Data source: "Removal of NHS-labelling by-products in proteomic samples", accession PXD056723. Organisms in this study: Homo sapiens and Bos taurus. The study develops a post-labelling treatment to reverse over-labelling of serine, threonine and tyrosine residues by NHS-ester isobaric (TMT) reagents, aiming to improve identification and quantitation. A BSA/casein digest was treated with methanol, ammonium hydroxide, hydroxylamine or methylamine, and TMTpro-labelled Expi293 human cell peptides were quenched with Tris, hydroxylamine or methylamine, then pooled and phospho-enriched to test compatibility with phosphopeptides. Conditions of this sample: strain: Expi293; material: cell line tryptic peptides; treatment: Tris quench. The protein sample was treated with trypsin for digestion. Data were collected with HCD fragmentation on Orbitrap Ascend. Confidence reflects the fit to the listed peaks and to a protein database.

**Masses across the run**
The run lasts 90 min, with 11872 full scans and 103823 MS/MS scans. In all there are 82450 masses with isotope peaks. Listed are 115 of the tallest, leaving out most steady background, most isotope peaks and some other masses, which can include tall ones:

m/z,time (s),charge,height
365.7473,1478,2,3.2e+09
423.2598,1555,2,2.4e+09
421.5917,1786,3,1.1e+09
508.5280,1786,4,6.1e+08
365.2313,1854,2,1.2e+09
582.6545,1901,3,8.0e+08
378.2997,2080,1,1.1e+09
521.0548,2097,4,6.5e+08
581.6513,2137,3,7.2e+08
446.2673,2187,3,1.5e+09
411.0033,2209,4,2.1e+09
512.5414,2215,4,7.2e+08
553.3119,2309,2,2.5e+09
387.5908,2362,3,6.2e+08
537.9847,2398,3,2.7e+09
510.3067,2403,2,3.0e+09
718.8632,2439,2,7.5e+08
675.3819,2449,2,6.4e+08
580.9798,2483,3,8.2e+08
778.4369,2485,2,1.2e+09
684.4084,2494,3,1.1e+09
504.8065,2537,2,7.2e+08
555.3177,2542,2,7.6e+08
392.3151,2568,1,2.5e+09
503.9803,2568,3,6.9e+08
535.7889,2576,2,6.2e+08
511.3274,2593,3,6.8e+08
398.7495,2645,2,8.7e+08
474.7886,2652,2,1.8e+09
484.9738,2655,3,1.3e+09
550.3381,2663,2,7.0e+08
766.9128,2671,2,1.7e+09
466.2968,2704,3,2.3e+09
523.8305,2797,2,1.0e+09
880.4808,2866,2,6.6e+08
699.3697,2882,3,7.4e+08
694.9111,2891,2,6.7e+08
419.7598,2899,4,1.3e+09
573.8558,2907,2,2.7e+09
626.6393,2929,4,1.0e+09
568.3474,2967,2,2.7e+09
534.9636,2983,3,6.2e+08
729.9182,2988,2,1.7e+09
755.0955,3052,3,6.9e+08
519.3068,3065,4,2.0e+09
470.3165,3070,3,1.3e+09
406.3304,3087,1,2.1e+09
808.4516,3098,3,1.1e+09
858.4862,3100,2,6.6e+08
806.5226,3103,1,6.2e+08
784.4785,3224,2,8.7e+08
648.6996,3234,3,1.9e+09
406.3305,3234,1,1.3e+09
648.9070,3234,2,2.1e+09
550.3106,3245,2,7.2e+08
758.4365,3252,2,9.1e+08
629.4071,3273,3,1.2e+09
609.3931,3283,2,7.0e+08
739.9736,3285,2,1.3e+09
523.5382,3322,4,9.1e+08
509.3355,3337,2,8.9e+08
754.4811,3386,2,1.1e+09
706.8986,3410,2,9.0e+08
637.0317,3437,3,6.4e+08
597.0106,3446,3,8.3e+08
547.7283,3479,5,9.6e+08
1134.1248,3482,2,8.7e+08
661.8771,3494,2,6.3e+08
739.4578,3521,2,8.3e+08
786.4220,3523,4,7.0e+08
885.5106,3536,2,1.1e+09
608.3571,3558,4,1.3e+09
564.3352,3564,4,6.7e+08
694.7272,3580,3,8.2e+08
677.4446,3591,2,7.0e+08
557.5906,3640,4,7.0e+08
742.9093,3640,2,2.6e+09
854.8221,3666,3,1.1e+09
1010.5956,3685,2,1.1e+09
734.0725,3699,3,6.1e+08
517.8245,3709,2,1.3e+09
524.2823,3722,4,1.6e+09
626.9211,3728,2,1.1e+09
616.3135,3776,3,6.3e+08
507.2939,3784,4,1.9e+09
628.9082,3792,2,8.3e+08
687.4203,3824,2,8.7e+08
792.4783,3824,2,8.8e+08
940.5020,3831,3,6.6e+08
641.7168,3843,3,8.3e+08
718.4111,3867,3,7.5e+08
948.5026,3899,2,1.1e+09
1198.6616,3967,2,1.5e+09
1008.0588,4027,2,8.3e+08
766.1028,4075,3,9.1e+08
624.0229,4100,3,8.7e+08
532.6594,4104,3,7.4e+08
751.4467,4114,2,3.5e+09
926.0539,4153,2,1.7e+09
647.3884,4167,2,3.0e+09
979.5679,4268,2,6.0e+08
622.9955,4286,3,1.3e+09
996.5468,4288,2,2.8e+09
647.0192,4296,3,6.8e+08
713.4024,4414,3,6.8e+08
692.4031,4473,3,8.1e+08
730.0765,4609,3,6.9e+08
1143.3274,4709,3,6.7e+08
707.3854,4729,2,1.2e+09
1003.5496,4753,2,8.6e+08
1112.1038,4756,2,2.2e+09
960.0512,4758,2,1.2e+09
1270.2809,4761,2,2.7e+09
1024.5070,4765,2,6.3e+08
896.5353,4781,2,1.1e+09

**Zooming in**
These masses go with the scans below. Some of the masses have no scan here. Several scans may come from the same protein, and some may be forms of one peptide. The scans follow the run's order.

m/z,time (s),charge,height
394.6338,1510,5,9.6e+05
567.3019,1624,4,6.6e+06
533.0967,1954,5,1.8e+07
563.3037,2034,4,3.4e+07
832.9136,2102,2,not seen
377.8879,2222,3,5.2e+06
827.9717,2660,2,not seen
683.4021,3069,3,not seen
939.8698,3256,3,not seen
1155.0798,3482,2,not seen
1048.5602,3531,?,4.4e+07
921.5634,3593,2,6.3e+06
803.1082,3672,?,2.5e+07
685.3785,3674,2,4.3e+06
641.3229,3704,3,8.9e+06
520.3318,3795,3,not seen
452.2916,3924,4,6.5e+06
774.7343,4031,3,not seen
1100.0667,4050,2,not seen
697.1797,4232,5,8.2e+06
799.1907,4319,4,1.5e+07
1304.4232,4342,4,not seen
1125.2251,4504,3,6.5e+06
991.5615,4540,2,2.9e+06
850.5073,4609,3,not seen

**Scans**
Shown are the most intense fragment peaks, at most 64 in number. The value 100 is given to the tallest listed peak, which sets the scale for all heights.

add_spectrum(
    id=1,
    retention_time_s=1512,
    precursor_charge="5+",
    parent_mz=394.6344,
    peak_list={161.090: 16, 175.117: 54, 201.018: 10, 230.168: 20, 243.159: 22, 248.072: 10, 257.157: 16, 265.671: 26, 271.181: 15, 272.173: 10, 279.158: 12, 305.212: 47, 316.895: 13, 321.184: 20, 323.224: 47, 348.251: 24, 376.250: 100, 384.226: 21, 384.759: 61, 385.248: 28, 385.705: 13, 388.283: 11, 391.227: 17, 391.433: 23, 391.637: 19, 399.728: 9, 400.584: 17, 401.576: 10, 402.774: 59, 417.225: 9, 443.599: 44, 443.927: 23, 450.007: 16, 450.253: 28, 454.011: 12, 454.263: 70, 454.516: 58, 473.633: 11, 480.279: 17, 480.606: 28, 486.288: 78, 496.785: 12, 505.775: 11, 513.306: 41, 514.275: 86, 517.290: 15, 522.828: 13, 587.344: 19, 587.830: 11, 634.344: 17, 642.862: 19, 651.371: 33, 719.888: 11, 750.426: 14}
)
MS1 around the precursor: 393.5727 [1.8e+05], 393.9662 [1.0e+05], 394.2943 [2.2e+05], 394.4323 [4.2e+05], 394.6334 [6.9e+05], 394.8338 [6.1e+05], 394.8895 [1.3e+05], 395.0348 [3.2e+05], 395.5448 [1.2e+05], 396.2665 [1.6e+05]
Identified fragments:
175.117  y1 +R
385.248  y3 +PL
271.181  y4 2+ +R
384.226  y6 2+ +PE
400.584  y7 3+ +K[+304.2071]
443.599  y8 3+ +E
486.288  y9 3+ +Q
376.250  b1 +[+304.2071]-A
513.306  b2 +H
257.157  b2 2+
321.184  b3 2+ +Q
385.705  b4 2+ +E
401.576  b5 3+ +K[+304.2071]
750.426  y6-NH3
348.251  a1
391.227  precursor-NH3 5+
305.212  intact tag
Plausible peptides:
1) [+304.2071]-AHQEK[+304.2071]PERPLR (prob. 99%)
Source protein: RPA-related protein RADX (RADX, Q6NSI4)

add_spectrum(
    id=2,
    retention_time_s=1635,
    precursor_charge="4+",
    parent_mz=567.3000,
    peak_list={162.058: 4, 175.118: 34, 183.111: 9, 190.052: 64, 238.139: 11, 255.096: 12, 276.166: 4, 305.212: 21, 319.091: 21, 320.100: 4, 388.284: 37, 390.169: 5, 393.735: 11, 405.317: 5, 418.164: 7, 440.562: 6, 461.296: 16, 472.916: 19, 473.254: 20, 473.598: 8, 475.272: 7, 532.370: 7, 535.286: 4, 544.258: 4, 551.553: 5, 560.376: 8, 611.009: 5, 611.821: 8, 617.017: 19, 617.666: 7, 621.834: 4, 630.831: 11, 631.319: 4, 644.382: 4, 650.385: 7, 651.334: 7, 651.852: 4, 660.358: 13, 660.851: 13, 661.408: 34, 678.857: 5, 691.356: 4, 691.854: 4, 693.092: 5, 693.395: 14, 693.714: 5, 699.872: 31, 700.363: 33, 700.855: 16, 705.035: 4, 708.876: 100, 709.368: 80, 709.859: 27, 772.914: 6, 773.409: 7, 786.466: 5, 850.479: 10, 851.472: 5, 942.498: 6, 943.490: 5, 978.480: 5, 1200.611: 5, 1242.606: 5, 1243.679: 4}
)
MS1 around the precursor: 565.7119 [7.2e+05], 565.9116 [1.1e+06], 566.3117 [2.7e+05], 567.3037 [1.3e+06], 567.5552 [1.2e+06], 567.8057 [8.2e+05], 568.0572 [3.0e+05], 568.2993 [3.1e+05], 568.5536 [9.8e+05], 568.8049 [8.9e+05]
Identified fragments:
175.118  y1 +R
475.272  y4 +SGR
238.139  y4 2+
611.821  y11 2+
660.358  y12 2+ +P
440.562  y12 3+
708.876  y13 2+ +P
472.916  y13 3+
617.017  y14 3+ +K[+304.2071]
190.052  b1 +[+42.0106]-M[+15.9949]
319.091  b2 +E
418.164  b3 +V
850.479  b4 +K[+304.2071]
651.334  y12-H2O 2+
699.872  y13-H2O 2+
700.363  y13-NH3 2+
255.096  b2-CH4SO
786.466  b4-CH4SO
162.058  a1
390.169  a3
305.212  intact tag
473.254  y13 3+ isotope
Plausible peptides:
1) [+42.0106]-M[+15.9949]EVK[+304.2071]PPPGRPQPDSGRR (prob. 99%)
Source protein: Heterogeneous nuclear ribonucleoprotein A3 (HNRNPA3, P51991)

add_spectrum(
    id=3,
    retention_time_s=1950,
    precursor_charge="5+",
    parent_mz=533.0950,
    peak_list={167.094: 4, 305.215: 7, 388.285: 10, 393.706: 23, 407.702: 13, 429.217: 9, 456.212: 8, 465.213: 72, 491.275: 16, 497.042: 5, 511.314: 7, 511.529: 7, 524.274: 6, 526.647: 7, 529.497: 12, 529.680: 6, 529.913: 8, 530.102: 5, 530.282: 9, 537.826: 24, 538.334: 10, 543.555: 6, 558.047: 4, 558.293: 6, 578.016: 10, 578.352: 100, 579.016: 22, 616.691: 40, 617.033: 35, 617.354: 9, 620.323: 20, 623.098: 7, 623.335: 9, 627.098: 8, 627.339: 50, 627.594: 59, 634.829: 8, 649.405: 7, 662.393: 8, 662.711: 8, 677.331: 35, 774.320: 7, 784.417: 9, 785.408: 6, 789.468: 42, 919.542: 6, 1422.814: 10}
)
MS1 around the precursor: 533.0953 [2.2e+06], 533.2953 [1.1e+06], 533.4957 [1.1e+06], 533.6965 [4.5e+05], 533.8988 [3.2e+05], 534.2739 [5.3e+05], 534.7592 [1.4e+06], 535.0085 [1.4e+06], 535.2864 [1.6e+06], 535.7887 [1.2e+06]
Identified fragments:
537.826  y6 2+
578.352  y9 3+ +PK[+304.2071]E
616.691  y10 3+ +D
662.393  y11 3+ +H
491.275  b2 +[+304.2071]-GE
620.323  b3 +E
677.331  b4 +G
407.702  b5 2+ +H
465.213  b6 2+ +D
456.212  b6-H2O 2+
785.408  b9-H2O 2+
529.497  precursor-H2O 5+
Plausible peptides:
1) [+304.2071]-GEEGHDPK[+304.2071]EPEQLRK[+304.2071] (prob. 90%)
Source protein: Heterogeneous nuclear ribonucleoprotein A3 (HNRNPA3, P51991)

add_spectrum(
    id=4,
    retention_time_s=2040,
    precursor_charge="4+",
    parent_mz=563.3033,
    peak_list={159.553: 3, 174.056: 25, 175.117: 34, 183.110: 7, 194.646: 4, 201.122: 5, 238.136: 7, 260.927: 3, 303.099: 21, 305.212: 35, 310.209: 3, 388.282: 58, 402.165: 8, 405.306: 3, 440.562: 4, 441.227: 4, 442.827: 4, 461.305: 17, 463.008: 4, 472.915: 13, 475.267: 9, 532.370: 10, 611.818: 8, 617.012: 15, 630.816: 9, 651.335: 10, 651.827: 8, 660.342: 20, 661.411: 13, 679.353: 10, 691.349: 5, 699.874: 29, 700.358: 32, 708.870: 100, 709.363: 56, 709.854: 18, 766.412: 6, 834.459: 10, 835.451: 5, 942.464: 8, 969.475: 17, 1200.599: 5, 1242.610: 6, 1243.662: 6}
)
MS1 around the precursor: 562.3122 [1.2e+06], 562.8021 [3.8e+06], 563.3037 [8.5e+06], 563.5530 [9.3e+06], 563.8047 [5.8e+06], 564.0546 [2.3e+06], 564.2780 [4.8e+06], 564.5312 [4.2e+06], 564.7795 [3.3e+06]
Relative to scan 2, the neutral mass is about 15.99 Da lighter. Shared peaks include that scan's y4, y4 2+, y11 2+, y12 2+, y12 3+, y13 2+, y13 3+ and y14 3+. Moved by the same mass: that scan's b2 to 303.099.
Identified fragments:
175.117  y1 +R
475.267  y4 +SGR
238.136  y4 2+
611.818  y11 2+
660.342  y12 2+ +P
440.562  y12 3+
708.870  y13 2+ +P
472.915  y13 3+
617.012  y14 3+ +K[+304.2071]
463.008  y14 4+
174.056  b1 +[+42.0106]-M
303.099  b2 +E
402.165  b3 +V
834.459  b4 +K[+304.2071]
651.335  y12-H2O 2+
651.827  y12-NH3 2+
699.874  y13-H2O 2+
700.358  y13-NH3 2+
532.370  internal-VK[+304.2071]
661.411  internal-EVK[+304.2071]
305.212  intact tag
Plausible peptides:
1) [+42.0106]-MEVK[+304.2071]PPPGRPQPDSGRR (prob. 99%)
Source protein: Heterogeneous nuclear ribonucleoprotein A3 (HNRNPA3, P51991)

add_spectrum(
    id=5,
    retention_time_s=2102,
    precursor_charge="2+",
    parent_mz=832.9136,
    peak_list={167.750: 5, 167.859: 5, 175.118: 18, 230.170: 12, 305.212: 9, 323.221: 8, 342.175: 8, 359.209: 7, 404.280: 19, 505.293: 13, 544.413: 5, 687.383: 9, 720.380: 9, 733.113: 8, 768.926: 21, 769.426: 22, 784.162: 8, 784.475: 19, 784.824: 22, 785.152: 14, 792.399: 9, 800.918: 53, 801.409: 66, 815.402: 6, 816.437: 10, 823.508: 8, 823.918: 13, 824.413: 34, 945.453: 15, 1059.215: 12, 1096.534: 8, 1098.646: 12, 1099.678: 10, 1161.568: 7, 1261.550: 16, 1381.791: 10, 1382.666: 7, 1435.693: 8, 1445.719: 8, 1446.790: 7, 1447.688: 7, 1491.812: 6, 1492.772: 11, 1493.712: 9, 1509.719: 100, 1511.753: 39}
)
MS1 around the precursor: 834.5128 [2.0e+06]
Identified fragments:
175.118  y1 +R
359.209  y3 +PS
687.383  y7
816.437  y8 +E
945.453  y9 +E
1261.550  y13
404.280  b1 +[+304.2071]-V
720.380  b5
342.175  y3-NH3
823.918  precursor-H2O 2+
824.413  precursor-NH3 2+
305.212  intact tag
Plausible peptides:
1) [+304.2071]-VGGSDEEASGIPSR (prob. 90%)
Source protein: Suppressor of SWI4 1 homolog (PPAN, Q9NQ55)

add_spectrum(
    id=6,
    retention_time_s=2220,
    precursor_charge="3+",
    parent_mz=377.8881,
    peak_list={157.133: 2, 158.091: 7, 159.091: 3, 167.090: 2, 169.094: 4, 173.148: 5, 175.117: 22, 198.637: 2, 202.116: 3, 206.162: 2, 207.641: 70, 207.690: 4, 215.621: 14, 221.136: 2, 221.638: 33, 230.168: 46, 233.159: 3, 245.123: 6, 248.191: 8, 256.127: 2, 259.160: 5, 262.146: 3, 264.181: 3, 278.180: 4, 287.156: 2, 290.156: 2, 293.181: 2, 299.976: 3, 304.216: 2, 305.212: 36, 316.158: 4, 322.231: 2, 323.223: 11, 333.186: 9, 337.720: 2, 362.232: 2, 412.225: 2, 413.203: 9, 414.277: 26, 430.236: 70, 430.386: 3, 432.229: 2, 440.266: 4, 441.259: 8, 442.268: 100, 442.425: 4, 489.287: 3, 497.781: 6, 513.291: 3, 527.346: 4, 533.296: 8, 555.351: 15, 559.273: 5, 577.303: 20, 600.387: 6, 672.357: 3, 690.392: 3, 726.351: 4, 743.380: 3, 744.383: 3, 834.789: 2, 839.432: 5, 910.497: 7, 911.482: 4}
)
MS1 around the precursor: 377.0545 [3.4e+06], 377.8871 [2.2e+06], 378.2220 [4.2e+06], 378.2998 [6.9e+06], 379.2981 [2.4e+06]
Identified fragments:
175.117  y1 +R
262.146  y2 +S
333.186  y3 +A
430.236  y4 +P
215.621  y4 2+
577.303  y5 +F
690.392  y6 +I
442.268  b1 +[+304.2071]-H
221.638  b1 2+
555.351  b2 +I
278.180  b2 2+
158.091  y1-NH3
245.123  y2-NH3
316.158  y3-NH3
412.225  y4-H2O
414.277  a1
169.094  internal-PA
256.127  internal-PAS
305.212  intact tag
Plausible peptides:
1) [+304.2071]-HIFPASR (prob. 99%)
Source protein: Protein FAM50A (FAM50A, Q14320) (or a close relative)

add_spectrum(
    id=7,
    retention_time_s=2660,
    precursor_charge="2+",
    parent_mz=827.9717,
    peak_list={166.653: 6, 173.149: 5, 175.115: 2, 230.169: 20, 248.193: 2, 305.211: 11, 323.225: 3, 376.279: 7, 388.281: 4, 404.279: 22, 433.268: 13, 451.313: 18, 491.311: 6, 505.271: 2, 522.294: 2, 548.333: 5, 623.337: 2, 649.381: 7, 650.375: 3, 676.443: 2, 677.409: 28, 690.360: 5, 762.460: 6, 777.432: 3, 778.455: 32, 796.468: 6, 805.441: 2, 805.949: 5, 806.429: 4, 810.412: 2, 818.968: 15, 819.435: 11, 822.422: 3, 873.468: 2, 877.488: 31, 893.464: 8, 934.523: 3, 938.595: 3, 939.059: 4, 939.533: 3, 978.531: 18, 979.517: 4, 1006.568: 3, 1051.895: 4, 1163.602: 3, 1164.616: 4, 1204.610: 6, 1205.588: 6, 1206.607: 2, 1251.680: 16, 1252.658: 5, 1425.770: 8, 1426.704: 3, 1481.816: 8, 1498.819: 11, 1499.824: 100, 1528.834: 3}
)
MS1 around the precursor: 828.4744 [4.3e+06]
Identified fragments:
451.313  y1 +K[+304.2071]
677.409  y3 +PE
778.455  y4 +T
1006.568  y6 +LD
1251.680  y9 +SGT
404.279  b1 +[+304.2071]-V
491.311  b2 +S
548.333  b3 +G
649.381  b4 +T
762.460  b5 +L
877.488  b6 +D
978.531  b7 +T
1204.610  b9 +PE
376.279  a1
818.968  precursor-H2O 2+
305.211  intact tag
Plausible peptides:
1) [+304.2071]-VSGTLDTPEK[+304.2071] (prob. 99%)
Source protein: MKI67 FHA domain-interacting nucleolar phosphoprotein (NIFK, Q9BYG3)

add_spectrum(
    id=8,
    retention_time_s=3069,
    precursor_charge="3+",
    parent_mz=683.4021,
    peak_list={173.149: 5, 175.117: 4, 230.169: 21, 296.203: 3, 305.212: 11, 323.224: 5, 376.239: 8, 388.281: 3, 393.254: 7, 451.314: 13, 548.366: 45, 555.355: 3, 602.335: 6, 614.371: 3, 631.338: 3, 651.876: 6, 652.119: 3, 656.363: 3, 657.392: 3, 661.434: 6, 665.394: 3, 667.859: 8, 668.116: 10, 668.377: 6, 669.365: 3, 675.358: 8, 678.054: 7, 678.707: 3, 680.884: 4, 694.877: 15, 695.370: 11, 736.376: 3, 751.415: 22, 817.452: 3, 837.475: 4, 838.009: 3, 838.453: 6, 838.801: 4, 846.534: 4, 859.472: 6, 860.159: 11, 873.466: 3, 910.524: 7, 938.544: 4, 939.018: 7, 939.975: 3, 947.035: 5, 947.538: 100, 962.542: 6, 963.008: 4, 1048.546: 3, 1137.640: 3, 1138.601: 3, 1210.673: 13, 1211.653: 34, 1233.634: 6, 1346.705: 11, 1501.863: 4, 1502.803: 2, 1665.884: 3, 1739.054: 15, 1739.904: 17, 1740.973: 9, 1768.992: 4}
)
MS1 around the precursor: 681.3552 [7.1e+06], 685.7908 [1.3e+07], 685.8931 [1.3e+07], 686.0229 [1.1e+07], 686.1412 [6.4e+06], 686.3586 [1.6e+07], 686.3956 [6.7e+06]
Identified fragments: no assignments
Plausible peptides: none found

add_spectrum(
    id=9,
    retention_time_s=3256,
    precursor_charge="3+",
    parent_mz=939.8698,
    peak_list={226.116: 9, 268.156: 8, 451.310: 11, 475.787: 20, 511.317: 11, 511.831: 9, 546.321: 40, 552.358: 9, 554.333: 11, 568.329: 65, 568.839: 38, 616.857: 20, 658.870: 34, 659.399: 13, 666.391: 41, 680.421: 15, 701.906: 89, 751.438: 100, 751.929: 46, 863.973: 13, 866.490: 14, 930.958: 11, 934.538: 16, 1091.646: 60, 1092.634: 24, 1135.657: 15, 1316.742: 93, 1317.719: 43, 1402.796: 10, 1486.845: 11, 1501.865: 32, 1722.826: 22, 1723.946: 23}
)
Identified fragments:
451.310  y1 +K[+304.2071]
552.358  y2 +T
680.421  y3 +Q
1091.646  y8
546.321  y8 2+
1316.742  y10 +PQ
658.870  y10 2+
1486.845  y12 +AV
934.538  y16 2+
475.787  b6 2+
511.317  b7 2+ +A
1135.657  b8 +N
568.329  b8 2+
616.857  b9 2+ +P
666.391  b10 2+ +V
1402.796  b11 +A
701.906  b11 2+
1501.865  b12 +V
751.438  b12 2+
226.116  internal-PQ
Plausible peptides:
1) [+304.2071]-ILQGPHANPVAVPQPGASVQTK[+304.2071] (prob. 90%)
Source protein: RPA-related protein RADX (RADX, Q6NSI4)

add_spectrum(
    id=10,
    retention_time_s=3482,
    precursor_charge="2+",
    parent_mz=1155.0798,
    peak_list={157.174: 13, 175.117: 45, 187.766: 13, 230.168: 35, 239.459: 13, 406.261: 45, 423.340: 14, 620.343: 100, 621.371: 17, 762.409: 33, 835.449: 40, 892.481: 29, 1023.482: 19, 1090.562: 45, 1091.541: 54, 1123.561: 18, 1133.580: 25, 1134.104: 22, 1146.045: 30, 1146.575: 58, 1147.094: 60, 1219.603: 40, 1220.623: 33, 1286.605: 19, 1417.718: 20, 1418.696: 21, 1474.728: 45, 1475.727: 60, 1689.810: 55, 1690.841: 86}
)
Identified fragments:
175.117  y1 +R
762.409  y6
1023.482  y8 +C[+57.0215]T
1219.603  y10 +PV
1417.718  y12 +PT
1474.728  y13 +G
1689.810  y15 +SQ
406.261  b1 +[+304.2071]-T
620.343  b3 +VD
835.449  b5 +SQ
892.481  b6 +G
1090.562  b8 +PT
1146.575  precursor-NH3 2+
1475.727  y13 isotope
Plausible peptides:
1) [+304.2071]-TVDSQGPTPVC[+57.0215]TPTFLER (prob. 90%)
Source protein: MKI67 FHA domain-interacting nucleolar phosphoprotein (NIFK, Q9BYG3)

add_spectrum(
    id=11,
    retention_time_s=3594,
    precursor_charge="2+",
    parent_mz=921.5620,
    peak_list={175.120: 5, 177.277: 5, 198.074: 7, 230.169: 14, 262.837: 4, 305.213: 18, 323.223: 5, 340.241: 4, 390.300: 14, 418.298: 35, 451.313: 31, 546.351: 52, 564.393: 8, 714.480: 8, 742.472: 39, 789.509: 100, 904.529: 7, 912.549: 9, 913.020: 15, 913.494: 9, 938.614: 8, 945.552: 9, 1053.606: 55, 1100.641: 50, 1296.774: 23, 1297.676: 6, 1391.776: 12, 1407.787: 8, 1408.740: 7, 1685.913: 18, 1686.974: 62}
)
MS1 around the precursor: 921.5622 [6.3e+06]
Identified fragments:
451.313  y1 +K[+304.2071]
564.393  y2 +I
789.509  y4 +PQ
904.529  y5 +D
1100.641  y7 +PV
1296.774  y9 +PV
418.298  b1 +[+304.2071]-I
546.351  b2 +Q
742.472  b4 +PV
938.614  b6 +PV
1053.606  b7 +D
1407.787  y10-NH3
390.300  a1
714.480  a4
912.549  precursor-H2O 2+
305.213  intact tag
Plausible peptides:
1) [+304.2071]-IQPVPVDPQIK[+304.2071] (prob. 99%)
Source protein: RPA-related protein RADX (RADX, Q6NSI4)

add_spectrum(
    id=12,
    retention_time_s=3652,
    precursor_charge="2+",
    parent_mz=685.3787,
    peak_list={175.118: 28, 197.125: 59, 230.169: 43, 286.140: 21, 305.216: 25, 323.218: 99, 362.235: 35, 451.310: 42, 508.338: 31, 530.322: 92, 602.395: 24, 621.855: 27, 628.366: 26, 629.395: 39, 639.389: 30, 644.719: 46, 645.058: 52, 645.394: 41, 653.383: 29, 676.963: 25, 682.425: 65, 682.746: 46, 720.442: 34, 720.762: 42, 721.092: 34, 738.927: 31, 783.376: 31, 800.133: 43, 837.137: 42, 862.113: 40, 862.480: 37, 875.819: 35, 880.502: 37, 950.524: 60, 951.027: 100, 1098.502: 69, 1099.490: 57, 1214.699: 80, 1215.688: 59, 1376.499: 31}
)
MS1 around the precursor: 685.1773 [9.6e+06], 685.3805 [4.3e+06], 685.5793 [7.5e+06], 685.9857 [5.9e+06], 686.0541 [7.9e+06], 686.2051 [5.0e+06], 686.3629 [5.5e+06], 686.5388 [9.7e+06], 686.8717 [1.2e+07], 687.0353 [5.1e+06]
Identified fragments: no assignments
Plausible peptides: no confident match

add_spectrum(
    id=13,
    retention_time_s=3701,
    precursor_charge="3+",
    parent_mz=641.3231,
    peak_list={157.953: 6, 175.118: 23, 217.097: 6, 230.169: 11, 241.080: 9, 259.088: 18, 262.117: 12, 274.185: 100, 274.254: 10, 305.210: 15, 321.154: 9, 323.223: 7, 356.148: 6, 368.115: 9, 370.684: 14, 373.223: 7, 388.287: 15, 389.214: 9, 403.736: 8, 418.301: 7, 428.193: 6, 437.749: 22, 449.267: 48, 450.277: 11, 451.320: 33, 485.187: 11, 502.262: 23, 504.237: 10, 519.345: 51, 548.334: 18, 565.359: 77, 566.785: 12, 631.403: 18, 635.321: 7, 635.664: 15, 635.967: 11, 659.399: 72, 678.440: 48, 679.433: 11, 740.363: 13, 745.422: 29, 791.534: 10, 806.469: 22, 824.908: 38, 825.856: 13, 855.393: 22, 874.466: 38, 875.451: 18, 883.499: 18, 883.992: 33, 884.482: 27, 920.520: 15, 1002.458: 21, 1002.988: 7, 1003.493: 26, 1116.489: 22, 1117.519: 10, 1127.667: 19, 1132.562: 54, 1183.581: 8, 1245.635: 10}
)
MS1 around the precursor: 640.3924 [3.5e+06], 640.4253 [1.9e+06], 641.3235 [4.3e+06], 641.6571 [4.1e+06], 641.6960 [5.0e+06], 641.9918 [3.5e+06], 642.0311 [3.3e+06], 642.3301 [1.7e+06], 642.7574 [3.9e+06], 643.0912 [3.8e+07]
Identified fragments:
175.118  y1 +R
274.185  y2 +V
389.214  y3 +D
504.237  y4 +D
321.154  y5 2+ +H
740.363  y6 +V
370.684  y6 2+
855.393  y7 +D
428.193  y7 2+
1002.458  y8 +F
1116.489  y9 +N
449.267  b2 +[+304.2071]-SG
659.399  b4 +PL
806.469  b5 +F
920.520  b6 +N
824.908  b12 2+
631.403  a4
635.321  precursor-H2O 3+
635.664  precursor-NH3 3+
368.115  internal-HDD
305.210  intact tag
Plausible peptides:
1) [+304.2071]-SGPLFNFDVHDDVR (prob. 99%)
Source protein: Protein FAM50A (FAM50A, Q14320)

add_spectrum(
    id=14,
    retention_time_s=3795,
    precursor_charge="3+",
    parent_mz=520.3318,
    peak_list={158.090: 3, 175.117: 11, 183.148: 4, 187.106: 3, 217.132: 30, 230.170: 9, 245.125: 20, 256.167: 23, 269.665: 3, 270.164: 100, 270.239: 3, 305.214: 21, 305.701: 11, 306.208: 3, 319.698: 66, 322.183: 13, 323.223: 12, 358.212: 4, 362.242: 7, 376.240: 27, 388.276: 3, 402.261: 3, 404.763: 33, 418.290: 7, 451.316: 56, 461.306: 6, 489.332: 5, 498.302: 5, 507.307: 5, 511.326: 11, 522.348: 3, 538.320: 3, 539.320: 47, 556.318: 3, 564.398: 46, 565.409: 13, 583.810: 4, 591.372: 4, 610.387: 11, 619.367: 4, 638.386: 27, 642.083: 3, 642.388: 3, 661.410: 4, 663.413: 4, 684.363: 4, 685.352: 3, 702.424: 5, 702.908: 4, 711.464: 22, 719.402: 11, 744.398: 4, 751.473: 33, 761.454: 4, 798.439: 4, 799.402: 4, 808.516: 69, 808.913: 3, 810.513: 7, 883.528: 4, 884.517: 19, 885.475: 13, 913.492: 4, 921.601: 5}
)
Identified fragments:
451.316  y1 +K[+304.2071]
564.398  y2 +L
808.516  y4 +ML
404.763  y4 2+
921.601  y5 +L
461.306  y5 2+
638.386  b3 +[+304.2071]-YGL
751.473  b4 +L
610.387  a3
358.212  internal-LLM
305.214  intact tag
Plausible peptides:
1) [+304.2071]-YGLLMLLK[+304.2071] (prob. 75%)
Source protein: unspecific monooxygenase (CYP2C90, A0AAA9TR99, Bos taurus), if the peptide is right

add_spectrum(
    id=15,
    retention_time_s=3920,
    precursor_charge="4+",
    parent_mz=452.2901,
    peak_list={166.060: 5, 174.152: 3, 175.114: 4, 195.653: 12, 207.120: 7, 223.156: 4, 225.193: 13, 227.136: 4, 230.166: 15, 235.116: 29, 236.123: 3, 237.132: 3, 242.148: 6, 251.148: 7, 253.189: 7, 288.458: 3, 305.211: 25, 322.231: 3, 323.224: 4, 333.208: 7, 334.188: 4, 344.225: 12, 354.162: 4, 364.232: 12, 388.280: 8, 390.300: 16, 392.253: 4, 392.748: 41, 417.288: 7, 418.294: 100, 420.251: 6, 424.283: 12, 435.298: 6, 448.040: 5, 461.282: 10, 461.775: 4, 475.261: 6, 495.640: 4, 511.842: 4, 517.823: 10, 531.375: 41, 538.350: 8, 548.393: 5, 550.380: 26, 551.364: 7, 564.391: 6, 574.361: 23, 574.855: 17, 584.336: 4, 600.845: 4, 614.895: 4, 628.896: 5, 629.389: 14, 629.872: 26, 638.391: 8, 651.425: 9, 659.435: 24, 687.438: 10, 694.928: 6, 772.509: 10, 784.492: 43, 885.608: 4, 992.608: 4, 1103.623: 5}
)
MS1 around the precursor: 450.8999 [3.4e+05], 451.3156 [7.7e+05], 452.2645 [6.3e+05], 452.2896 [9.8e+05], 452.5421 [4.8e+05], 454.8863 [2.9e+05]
Identified fragments:
550.380  y2 +VK[+304.2071]
687.438  y3 +H
344.225  y3 2+
784.492  y4 +P
392.748  y4 2+
461.282  y5 2+ +H
517.823  y6 2+ +L
574.361  y7 2+ +L
638.391  y8 2+ +Q
694.928  y9 2+ +L
418.294  b1 +[+304.2071]-I
531.375  b2 +L
659.435  b3 +Q
772.509  b4 +L
885.608  b5 +L
511.842  b6 2+ +H
628.896  b8 2+ +PH
629.872  y8-NH3 2+
551.364  b7-H2O 2+
390.300  a1
448.040  precursor-NH3 4+
207.120  internal-HP-CO
235.116  internal-HP
237.132  internal-HV
242.148  internal-LQ
251.148  internal-LH
364.232  internal-LLH
305.211  intact tag
Plausible peptides:
1) [+304.2071]-ILQLLHPHVK[+304.2071] (prob. 99%)
Source protein: Microprocessor complex subunit DGCR8 (DGCR8, Q8WYQ5)

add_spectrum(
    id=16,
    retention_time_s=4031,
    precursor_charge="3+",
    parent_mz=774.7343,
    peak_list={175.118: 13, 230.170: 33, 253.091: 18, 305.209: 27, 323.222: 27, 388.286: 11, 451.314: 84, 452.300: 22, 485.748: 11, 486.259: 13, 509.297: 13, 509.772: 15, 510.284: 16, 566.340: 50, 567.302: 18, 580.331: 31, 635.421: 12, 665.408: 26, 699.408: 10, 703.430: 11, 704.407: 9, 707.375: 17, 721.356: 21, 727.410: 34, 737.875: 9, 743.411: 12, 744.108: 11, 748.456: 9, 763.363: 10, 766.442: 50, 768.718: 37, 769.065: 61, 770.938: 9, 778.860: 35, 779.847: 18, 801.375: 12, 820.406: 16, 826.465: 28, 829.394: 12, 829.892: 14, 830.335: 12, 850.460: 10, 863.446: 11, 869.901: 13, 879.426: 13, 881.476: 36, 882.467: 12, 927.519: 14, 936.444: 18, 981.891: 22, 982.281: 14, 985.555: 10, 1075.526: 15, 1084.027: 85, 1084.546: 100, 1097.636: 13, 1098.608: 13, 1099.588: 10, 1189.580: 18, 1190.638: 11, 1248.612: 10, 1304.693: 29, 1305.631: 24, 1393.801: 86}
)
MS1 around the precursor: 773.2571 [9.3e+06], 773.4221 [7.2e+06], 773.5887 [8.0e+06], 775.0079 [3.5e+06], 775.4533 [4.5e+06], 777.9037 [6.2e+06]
Identified fragments:
451.314  y1 +K[+304.2071]
566.340  y2 +D
665.408  y3 +V
766.442  y4 +T
881.476  y5 +D
509.772  y6 2+ +H
1248.612  y8 +DD
509.297  b2 +[+304.2071]-GF
580.331  b3 +A
727.410  b4 +F
826.465  b5 +V
927.519  b6 +T
721.356  b10 2+
778.860  b11 2+ +D
829.394  b12 2+ +T
936.444  b14 2+ +VD
748.456  y4-H2O
869.901  b13-H2O 2+
699.408  a4
768.718  precursor-H2O 3+
769.065  precursor-NH3 3+
305.209  intact tag
829.892  b12 2+ isotope
Plausible peptides:
1) [+304.2071]-GFAFVTFDDHDTVDK[+304.2071] (prob. 90%)
Source protein: Heterogeneous nuclear ribonucleoprotein A3 (HNRNPA3, P51991)

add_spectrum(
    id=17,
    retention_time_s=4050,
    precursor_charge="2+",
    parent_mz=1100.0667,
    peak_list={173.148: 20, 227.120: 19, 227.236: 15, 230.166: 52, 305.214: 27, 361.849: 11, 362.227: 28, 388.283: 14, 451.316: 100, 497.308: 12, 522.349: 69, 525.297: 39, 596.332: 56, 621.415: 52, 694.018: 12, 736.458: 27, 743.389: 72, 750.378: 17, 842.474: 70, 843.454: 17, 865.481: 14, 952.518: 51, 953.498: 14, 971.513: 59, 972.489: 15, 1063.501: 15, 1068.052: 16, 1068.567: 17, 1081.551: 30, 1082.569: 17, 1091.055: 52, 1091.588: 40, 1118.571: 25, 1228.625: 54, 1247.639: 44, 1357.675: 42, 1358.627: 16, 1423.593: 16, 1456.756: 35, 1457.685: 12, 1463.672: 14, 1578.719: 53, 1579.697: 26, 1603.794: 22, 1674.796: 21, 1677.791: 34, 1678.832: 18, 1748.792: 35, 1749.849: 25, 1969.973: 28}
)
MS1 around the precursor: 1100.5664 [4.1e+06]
Identified fragments:
451.316  y1 +K[+304.2071]
522.349  y2 +A
621.415  y3 +V
736.458  y4 +D
865.481  y5 +E
952.518  y6 +S
1081.551  y7 +E
1228.625  y8 +F
1357.675  y9 +E
1456.756  y10 +V
1603.794  y11 +F
362.227  b1 +[+304.2071]-G
525.297  b2 +Y
596.332  b3 +A
743.389  b4 +F
842.474  b5 +V
971.513  b6 +E
1118.571  b7 +F
1247.639  b8 +E
1463.672  b10 +SE
1578.719  b11 +D
1677.791  b12 +V
1748.792  b13 +A
953.498  b6-H2O
497.308  a2
1091.055  precursor-H2O 2+
305.214  intact tag
Plausible peptides:
1) [+304.2071]-GYAFVEFESEDVAK[+304.2071] (prob. 99%)
Source protein: MKI67 FHA domain-interacting nucleolar phosphoprotein (NIFK, Q9BYG3)

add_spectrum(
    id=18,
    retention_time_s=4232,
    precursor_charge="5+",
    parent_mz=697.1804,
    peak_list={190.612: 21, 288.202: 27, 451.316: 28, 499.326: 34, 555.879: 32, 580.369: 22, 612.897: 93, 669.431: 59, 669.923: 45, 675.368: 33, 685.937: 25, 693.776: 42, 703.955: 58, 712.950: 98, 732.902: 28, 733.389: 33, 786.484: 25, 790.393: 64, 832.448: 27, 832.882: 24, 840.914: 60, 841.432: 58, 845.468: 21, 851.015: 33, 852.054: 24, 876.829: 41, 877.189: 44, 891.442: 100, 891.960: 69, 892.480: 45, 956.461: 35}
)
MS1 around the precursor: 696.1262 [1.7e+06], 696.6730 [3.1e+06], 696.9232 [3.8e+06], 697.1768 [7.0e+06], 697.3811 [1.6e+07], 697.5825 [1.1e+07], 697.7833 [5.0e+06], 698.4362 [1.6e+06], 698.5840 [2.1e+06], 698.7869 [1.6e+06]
Identified fragments:
451.316  y1 +K[+304.2071]
580.369  y2 +E
675.368  y8 2+
790.393  y10 2+ +DD
840.914  y11 2+ +T
891.442  y12 2+ +T
499.326  b3 2+ +[+304.2071]-K[+304.2071]LF
555.879  b4 2+ +I
612.897  b6 2+ +GG
669.431  b7 2+ +L
712.950  b8 2+ +S
786.484  b9 2+ +F
851.015  b10 2+ +E
703.955  b8-H2O 2+
693.776  precursor-NH3 5+
Plausible peptides:
1) [+304.2071]-K[+304.2071]LFIGGLSFETTDDSLREHFEK[+304.2071] (prob. 99%)
Source protein: Heterogeneous nuclear ribonucleoprotein A3 (HNRNPA3, P51991)

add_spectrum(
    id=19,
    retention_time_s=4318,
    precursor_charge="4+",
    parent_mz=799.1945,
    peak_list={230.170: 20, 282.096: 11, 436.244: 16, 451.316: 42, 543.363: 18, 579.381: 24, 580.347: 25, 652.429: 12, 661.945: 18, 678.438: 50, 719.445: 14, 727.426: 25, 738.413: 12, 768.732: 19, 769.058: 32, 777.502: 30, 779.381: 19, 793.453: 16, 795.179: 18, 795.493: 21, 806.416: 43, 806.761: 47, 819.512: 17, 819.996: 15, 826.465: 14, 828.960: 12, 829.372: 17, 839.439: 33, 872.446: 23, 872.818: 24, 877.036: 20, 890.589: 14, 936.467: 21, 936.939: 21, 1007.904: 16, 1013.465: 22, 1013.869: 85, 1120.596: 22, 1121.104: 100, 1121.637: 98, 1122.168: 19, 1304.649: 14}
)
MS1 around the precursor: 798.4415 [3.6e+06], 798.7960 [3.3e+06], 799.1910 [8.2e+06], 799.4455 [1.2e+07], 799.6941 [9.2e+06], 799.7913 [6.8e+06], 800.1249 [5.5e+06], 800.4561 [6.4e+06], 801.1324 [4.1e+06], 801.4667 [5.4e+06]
Identified fragments:
451.316  y1 +K[+304.2071]
579.381  y2 +Q
678.438  y3 +V
777.502  y4 +V
890.589  y5 +I
661.945  y6 2+ +K[+304.2071]
819.512  y9 2+ +TVD
877.036  y10 2+ +D
580.347  b3 +[+304.2071]-GFA
826.465  b5 +FV
1304.649  b9
829.372  b12 2+ +HDT
768.732  b15 3+ +VDK[+304.2071]
806.416  b16 3+ +I
839.439  b17 3+ +V
872.446  b18 3+ +V
Plausible peptides:
1) [+304.2071]-GFAFVTFDDHDTVDK[+304.2071]IVVQK[+304.2071] (prob. 99%)
Source protein: Heterogeneous nuclear ribonucleoprotein A3 (HNRNPA3, P51991)

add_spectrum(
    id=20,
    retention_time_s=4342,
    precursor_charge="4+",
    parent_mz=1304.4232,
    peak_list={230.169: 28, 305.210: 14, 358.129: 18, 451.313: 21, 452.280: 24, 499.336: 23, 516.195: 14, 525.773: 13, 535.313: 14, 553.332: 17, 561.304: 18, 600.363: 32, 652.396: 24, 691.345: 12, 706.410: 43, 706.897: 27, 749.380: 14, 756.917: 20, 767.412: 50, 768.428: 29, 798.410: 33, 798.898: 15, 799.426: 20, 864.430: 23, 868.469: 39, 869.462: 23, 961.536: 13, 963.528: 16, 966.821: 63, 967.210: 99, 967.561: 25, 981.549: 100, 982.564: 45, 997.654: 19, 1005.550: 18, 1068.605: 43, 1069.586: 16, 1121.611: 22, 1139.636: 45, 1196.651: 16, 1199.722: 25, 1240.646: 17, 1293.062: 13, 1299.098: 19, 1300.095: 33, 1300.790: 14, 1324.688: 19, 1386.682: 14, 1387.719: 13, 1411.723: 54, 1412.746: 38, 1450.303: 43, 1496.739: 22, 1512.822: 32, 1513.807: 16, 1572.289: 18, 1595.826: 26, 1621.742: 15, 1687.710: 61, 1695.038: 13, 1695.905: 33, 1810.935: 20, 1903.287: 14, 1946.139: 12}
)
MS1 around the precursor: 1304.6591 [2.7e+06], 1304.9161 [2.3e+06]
Identified fragments:
451.313  y1 +K[+304.2071]
997.654  y3 +K[+304.2071]N
499.336  y3 2+
1199.722  y5 +SD
600.363  y5 2+
706.410  y7 2+ +PD
1512.822  y8 +T
756.917  y8 2+
452.280  b1 +[+304.2071]-F
553.332  b2 +T
652.396  b3 +V
767.412  b4 +D
868.469  b5 +T
981.549  b6 +I
1068.605  b7 +S
1139.636  b8 +A
1196.651  b9 +G
1324.688  b10 +Q
1496.739  b12 +GD
1595.826  b13 +V
535.313  b2-H2O
963.528  b6-H2O
1121.611  b8-H2O
1572.289  b24-H2O 2+
Plausible peptides:
1) [+304.2071]-FTVDTISAGQGDVM[+15.9949]VFVEDPEGNK[+304.2071]EEALVTPDSDK[+304.2071]NK[+304.2071] (prob. 85%)
Source protein: Filamin B (FLNB, E1BKX7, Bos taurus)

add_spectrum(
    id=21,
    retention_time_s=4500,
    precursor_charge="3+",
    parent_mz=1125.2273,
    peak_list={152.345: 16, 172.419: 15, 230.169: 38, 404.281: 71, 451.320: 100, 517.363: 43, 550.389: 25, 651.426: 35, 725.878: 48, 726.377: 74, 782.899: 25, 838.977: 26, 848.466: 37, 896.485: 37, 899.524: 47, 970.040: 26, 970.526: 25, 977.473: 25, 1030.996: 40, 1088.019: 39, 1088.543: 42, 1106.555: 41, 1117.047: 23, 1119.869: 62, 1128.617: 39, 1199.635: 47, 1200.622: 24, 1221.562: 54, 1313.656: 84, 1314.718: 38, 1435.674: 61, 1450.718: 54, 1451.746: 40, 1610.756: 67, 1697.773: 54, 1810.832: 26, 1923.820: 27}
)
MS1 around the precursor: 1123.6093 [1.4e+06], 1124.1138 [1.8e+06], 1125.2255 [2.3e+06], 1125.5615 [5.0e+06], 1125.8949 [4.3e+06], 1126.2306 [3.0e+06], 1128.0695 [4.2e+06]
Identified fragments: no assignments
Plausible peptides: no reliable match

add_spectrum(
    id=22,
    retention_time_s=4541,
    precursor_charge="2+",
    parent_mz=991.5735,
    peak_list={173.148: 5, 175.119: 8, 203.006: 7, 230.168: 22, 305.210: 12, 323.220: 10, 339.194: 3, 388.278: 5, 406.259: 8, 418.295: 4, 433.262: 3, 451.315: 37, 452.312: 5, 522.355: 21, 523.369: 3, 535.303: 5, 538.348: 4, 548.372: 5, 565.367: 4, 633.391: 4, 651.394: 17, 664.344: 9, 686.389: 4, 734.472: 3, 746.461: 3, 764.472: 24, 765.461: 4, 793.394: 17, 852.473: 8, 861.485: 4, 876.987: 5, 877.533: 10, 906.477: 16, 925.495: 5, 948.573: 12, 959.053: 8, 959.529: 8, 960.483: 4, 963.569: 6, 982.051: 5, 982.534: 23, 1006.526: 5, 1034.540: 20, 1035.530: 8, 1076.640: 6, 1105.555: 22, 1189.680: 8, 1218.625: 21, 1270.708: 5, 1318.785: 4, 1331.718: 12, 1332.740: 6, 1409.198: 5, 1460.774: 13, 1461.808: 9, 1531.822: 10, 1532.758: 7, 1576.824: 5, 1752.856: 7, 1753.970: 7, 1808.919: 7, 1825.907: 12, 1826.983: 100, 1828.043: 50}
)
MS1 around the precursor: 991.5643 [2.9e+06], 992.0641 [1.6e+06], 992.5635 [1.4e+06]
Identified fragments:
451.315  y1 +K[+304.2071]
522.355  y2 +A
651.394  y3 +E
764.472  y4 +L
1318.785  y9
406.259  b1 +[+304.2071]-T
535.303  b2 +E
664.344  b3 +E
793.394  b4 +E
906.477  b5 +L
1034.540  b6 +Q
1105.555  b7 +A
1331.718  b9 +IL
1460.774  b10 +E
1531.822  b11 +A
633.391  y3-H2O
746.461  y4-H2O
Plausible peptides:
1) [+304.2071]-TEEELQAILEAK[+304.2071] (prob. 90%)
Source protein: Suppressor of SWI4 1 homolog (PPAN, Q9NQ55)

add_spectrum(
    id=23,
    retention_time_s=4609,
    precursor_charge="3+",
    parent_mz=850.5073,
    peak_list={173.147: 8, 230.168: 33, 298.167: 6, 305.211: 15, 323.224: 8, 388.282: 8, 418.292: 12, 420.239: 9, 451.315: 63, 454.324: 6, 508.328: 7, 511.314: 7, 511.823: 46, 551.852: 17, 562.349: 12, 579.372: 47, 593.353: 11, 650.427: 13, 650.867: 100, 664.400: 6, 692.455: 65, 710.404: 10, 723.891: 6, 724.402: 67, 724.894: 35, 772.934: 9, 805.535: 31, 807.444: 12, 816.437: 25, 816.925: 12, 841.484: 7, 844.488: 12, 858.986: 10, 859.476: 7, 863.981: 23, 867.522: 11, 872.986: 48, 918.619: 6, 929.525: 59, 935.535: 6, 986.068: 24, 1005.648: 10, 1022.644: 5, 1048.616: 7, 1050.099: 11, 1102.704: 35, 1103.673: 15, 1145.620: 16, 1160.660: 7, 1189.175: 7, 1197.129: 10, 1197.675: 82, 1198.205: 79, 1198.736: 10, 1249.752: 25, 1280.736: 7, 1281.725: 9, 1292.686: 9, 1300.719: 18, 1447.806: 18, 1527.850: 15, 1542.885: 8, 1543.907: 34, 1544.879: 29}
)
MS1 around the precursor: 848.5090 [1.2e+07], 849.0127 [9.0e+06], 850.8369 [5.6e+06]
Identified fragments:
451.315  y1 +K[+304.2071]
579.372  y2 +Q
692.455  y3 +L
805.535  y4 +I
918.619  y5 +L
1005.648  y6 +S
1102.704  y7 +P
551.852  y7 2+
1249.752  y8 +F
1527.850  y10 +YD
1022.644  b4
511.823  b4 2+
593.353  b5 2+ +Y
1300.719  b6 +D
650.867  b6 2+
1447.806  b7 +F
724.402  b7 2+
1544.879  b8 +P
772.934  b8 2+
816.437  b9 2+ +S
872.986  b10 2+ +L
929.525  b11 2+ +I
986.068  b12 2+ +L
1050.099  b13 2+ +Q
562.349  y2-NH3
807.444  b9-H2O 2+
863.981  b10-H2O 2+
844.488  precursor-H2O 3+
305.211  intact tag
Plausible peptides:
1) [+304.2071]-K[+304.2071]GIDYDFPSLILQK[+304.2071] (prob. 99%)
Source protein: MKI67 FHA domain-interacting nucleolar phosphoprotein (NIFK, Q9BYG3)

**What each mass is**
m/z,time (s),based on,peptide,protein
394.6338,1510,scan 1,[+304.2071]-AHQEK[+304.2071]PERPLR,RADX
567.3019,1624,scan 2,[+42.0106]-M[+15.9949]EVK[+304.2071]PPPGRPQPDSGRR,HNRNPA3
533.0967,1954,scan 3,[+304.2071]-GEEGHDPK[+304.2071]EPEQLRK[+304.2071],HNRNPA3
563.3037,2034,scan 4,[+42.0106]-MEVK[+304.2071]PPPGRPQPDSGRR,HNRNPA3
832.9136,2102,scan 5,[+304.2071]-VGGSDEEASGIPSR,PPAN
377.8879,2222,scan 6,[+304.2071]-HIFPASR,FAM50A (or a close relative)
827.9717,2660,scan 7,[+304.2071]-VSGTLDTPEK[+304.2071],NIFK
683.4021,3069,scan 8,not assigned,-
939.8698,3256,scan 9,[+304.2071]-ILQGPHANPVAVPQPGASVQTK[+304.2071],RADX
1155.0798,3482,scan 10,[+304.2071]-TVDSQGPTPVC[+57.0215]TPTFLER,NIFK
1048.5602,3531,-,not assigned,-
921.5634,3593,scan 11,[+304.2071]-IQPVPVDPQIK[+304.2071],RADX
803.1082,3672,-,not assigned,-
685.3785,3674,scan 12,not assigned,-
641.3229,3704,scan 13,[+304.2071]-SGPLFNFDVHDDVR,FAM50A
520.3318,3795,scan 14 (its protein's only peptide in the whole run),[+304.2071]-YGLLMLLK[+304.2071] (uncertain),"CYP2C90, if the peptide is right (rests on one peptide)"
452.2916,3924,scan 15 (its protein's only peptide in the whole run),[+304.2071]-ILQLLHPHVK[+304.2071],DGCR8 (rests on one peptide)
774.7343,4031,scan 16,[+304.2071]-GFAFVTFDDHDTVDK[+304.2071],HNRNPA3
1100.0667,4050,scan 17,[+304.2071]-GYAFVEFESEDVAK[+304.2071],NIFK
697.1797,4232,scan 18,[+304.2071]-K[+304.2071]LFIGGLSFETTDDSLREHFEK[+304.2071],HNRNPA3
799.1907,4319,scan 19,[+304.2071]-GFAFVTFDDHDTVDK[+304.2071]IVVQK[+304.2071],HNRNPA3
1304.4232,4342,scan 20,[+304.2071]-FTVDTISAGQGDVM[+15.9949]VFVEDPEGNK[+304.2071]EEALVTPDSDK[+304.2071]NK[+304.2071],FLNB
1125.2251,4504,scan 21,not assigned,-
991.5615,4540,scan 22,[+304.2071]-TEEELQAILEAK[+304.2071],PPAN
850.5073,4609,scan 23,[+304.2071]-K[+304.2071]GIDYDFPSLILQK[+304.2071],NIFK

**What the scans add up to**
- Scans 1, 9 and 11: 3 peptides of RPA-related protein RADX (RADX, Q6NSI4). These scans cover residues 172-182, 311-321 and 627-648 of its 855 residues.
- Scans 2, 3, 4, 16, 18 and 19: 5 peptides of Heterogeneous nuclear ribonucleoprotein A3 (HNRNPA3, P51991). These scans cover residues 1-17, 22-57 and 168-187 of its 378 residues.
- Scans 5 and 22: 2 peptides of Suppressor of SWI4 1 homolog (PPAN, Q9NQ55). These scans cover residues 304-315 and 356-369 of its 473 residues.
- Scans 6 and 13: 2 peptides of Protein FAM50A (FAM50A, Q14320). These scans cover residues 276-289 and 317-323 of its 339 residues. 1 of the peptides could also come from a close relative.
- Scans 7, 10, 17 and 23: 4 peptides of MKI67 FHA domain-interacting nucleolar phosphoprotein (NIFK, Q9BYG3). These scans cover residues 87-100, 179-192 and 217-244 of its 293 residues.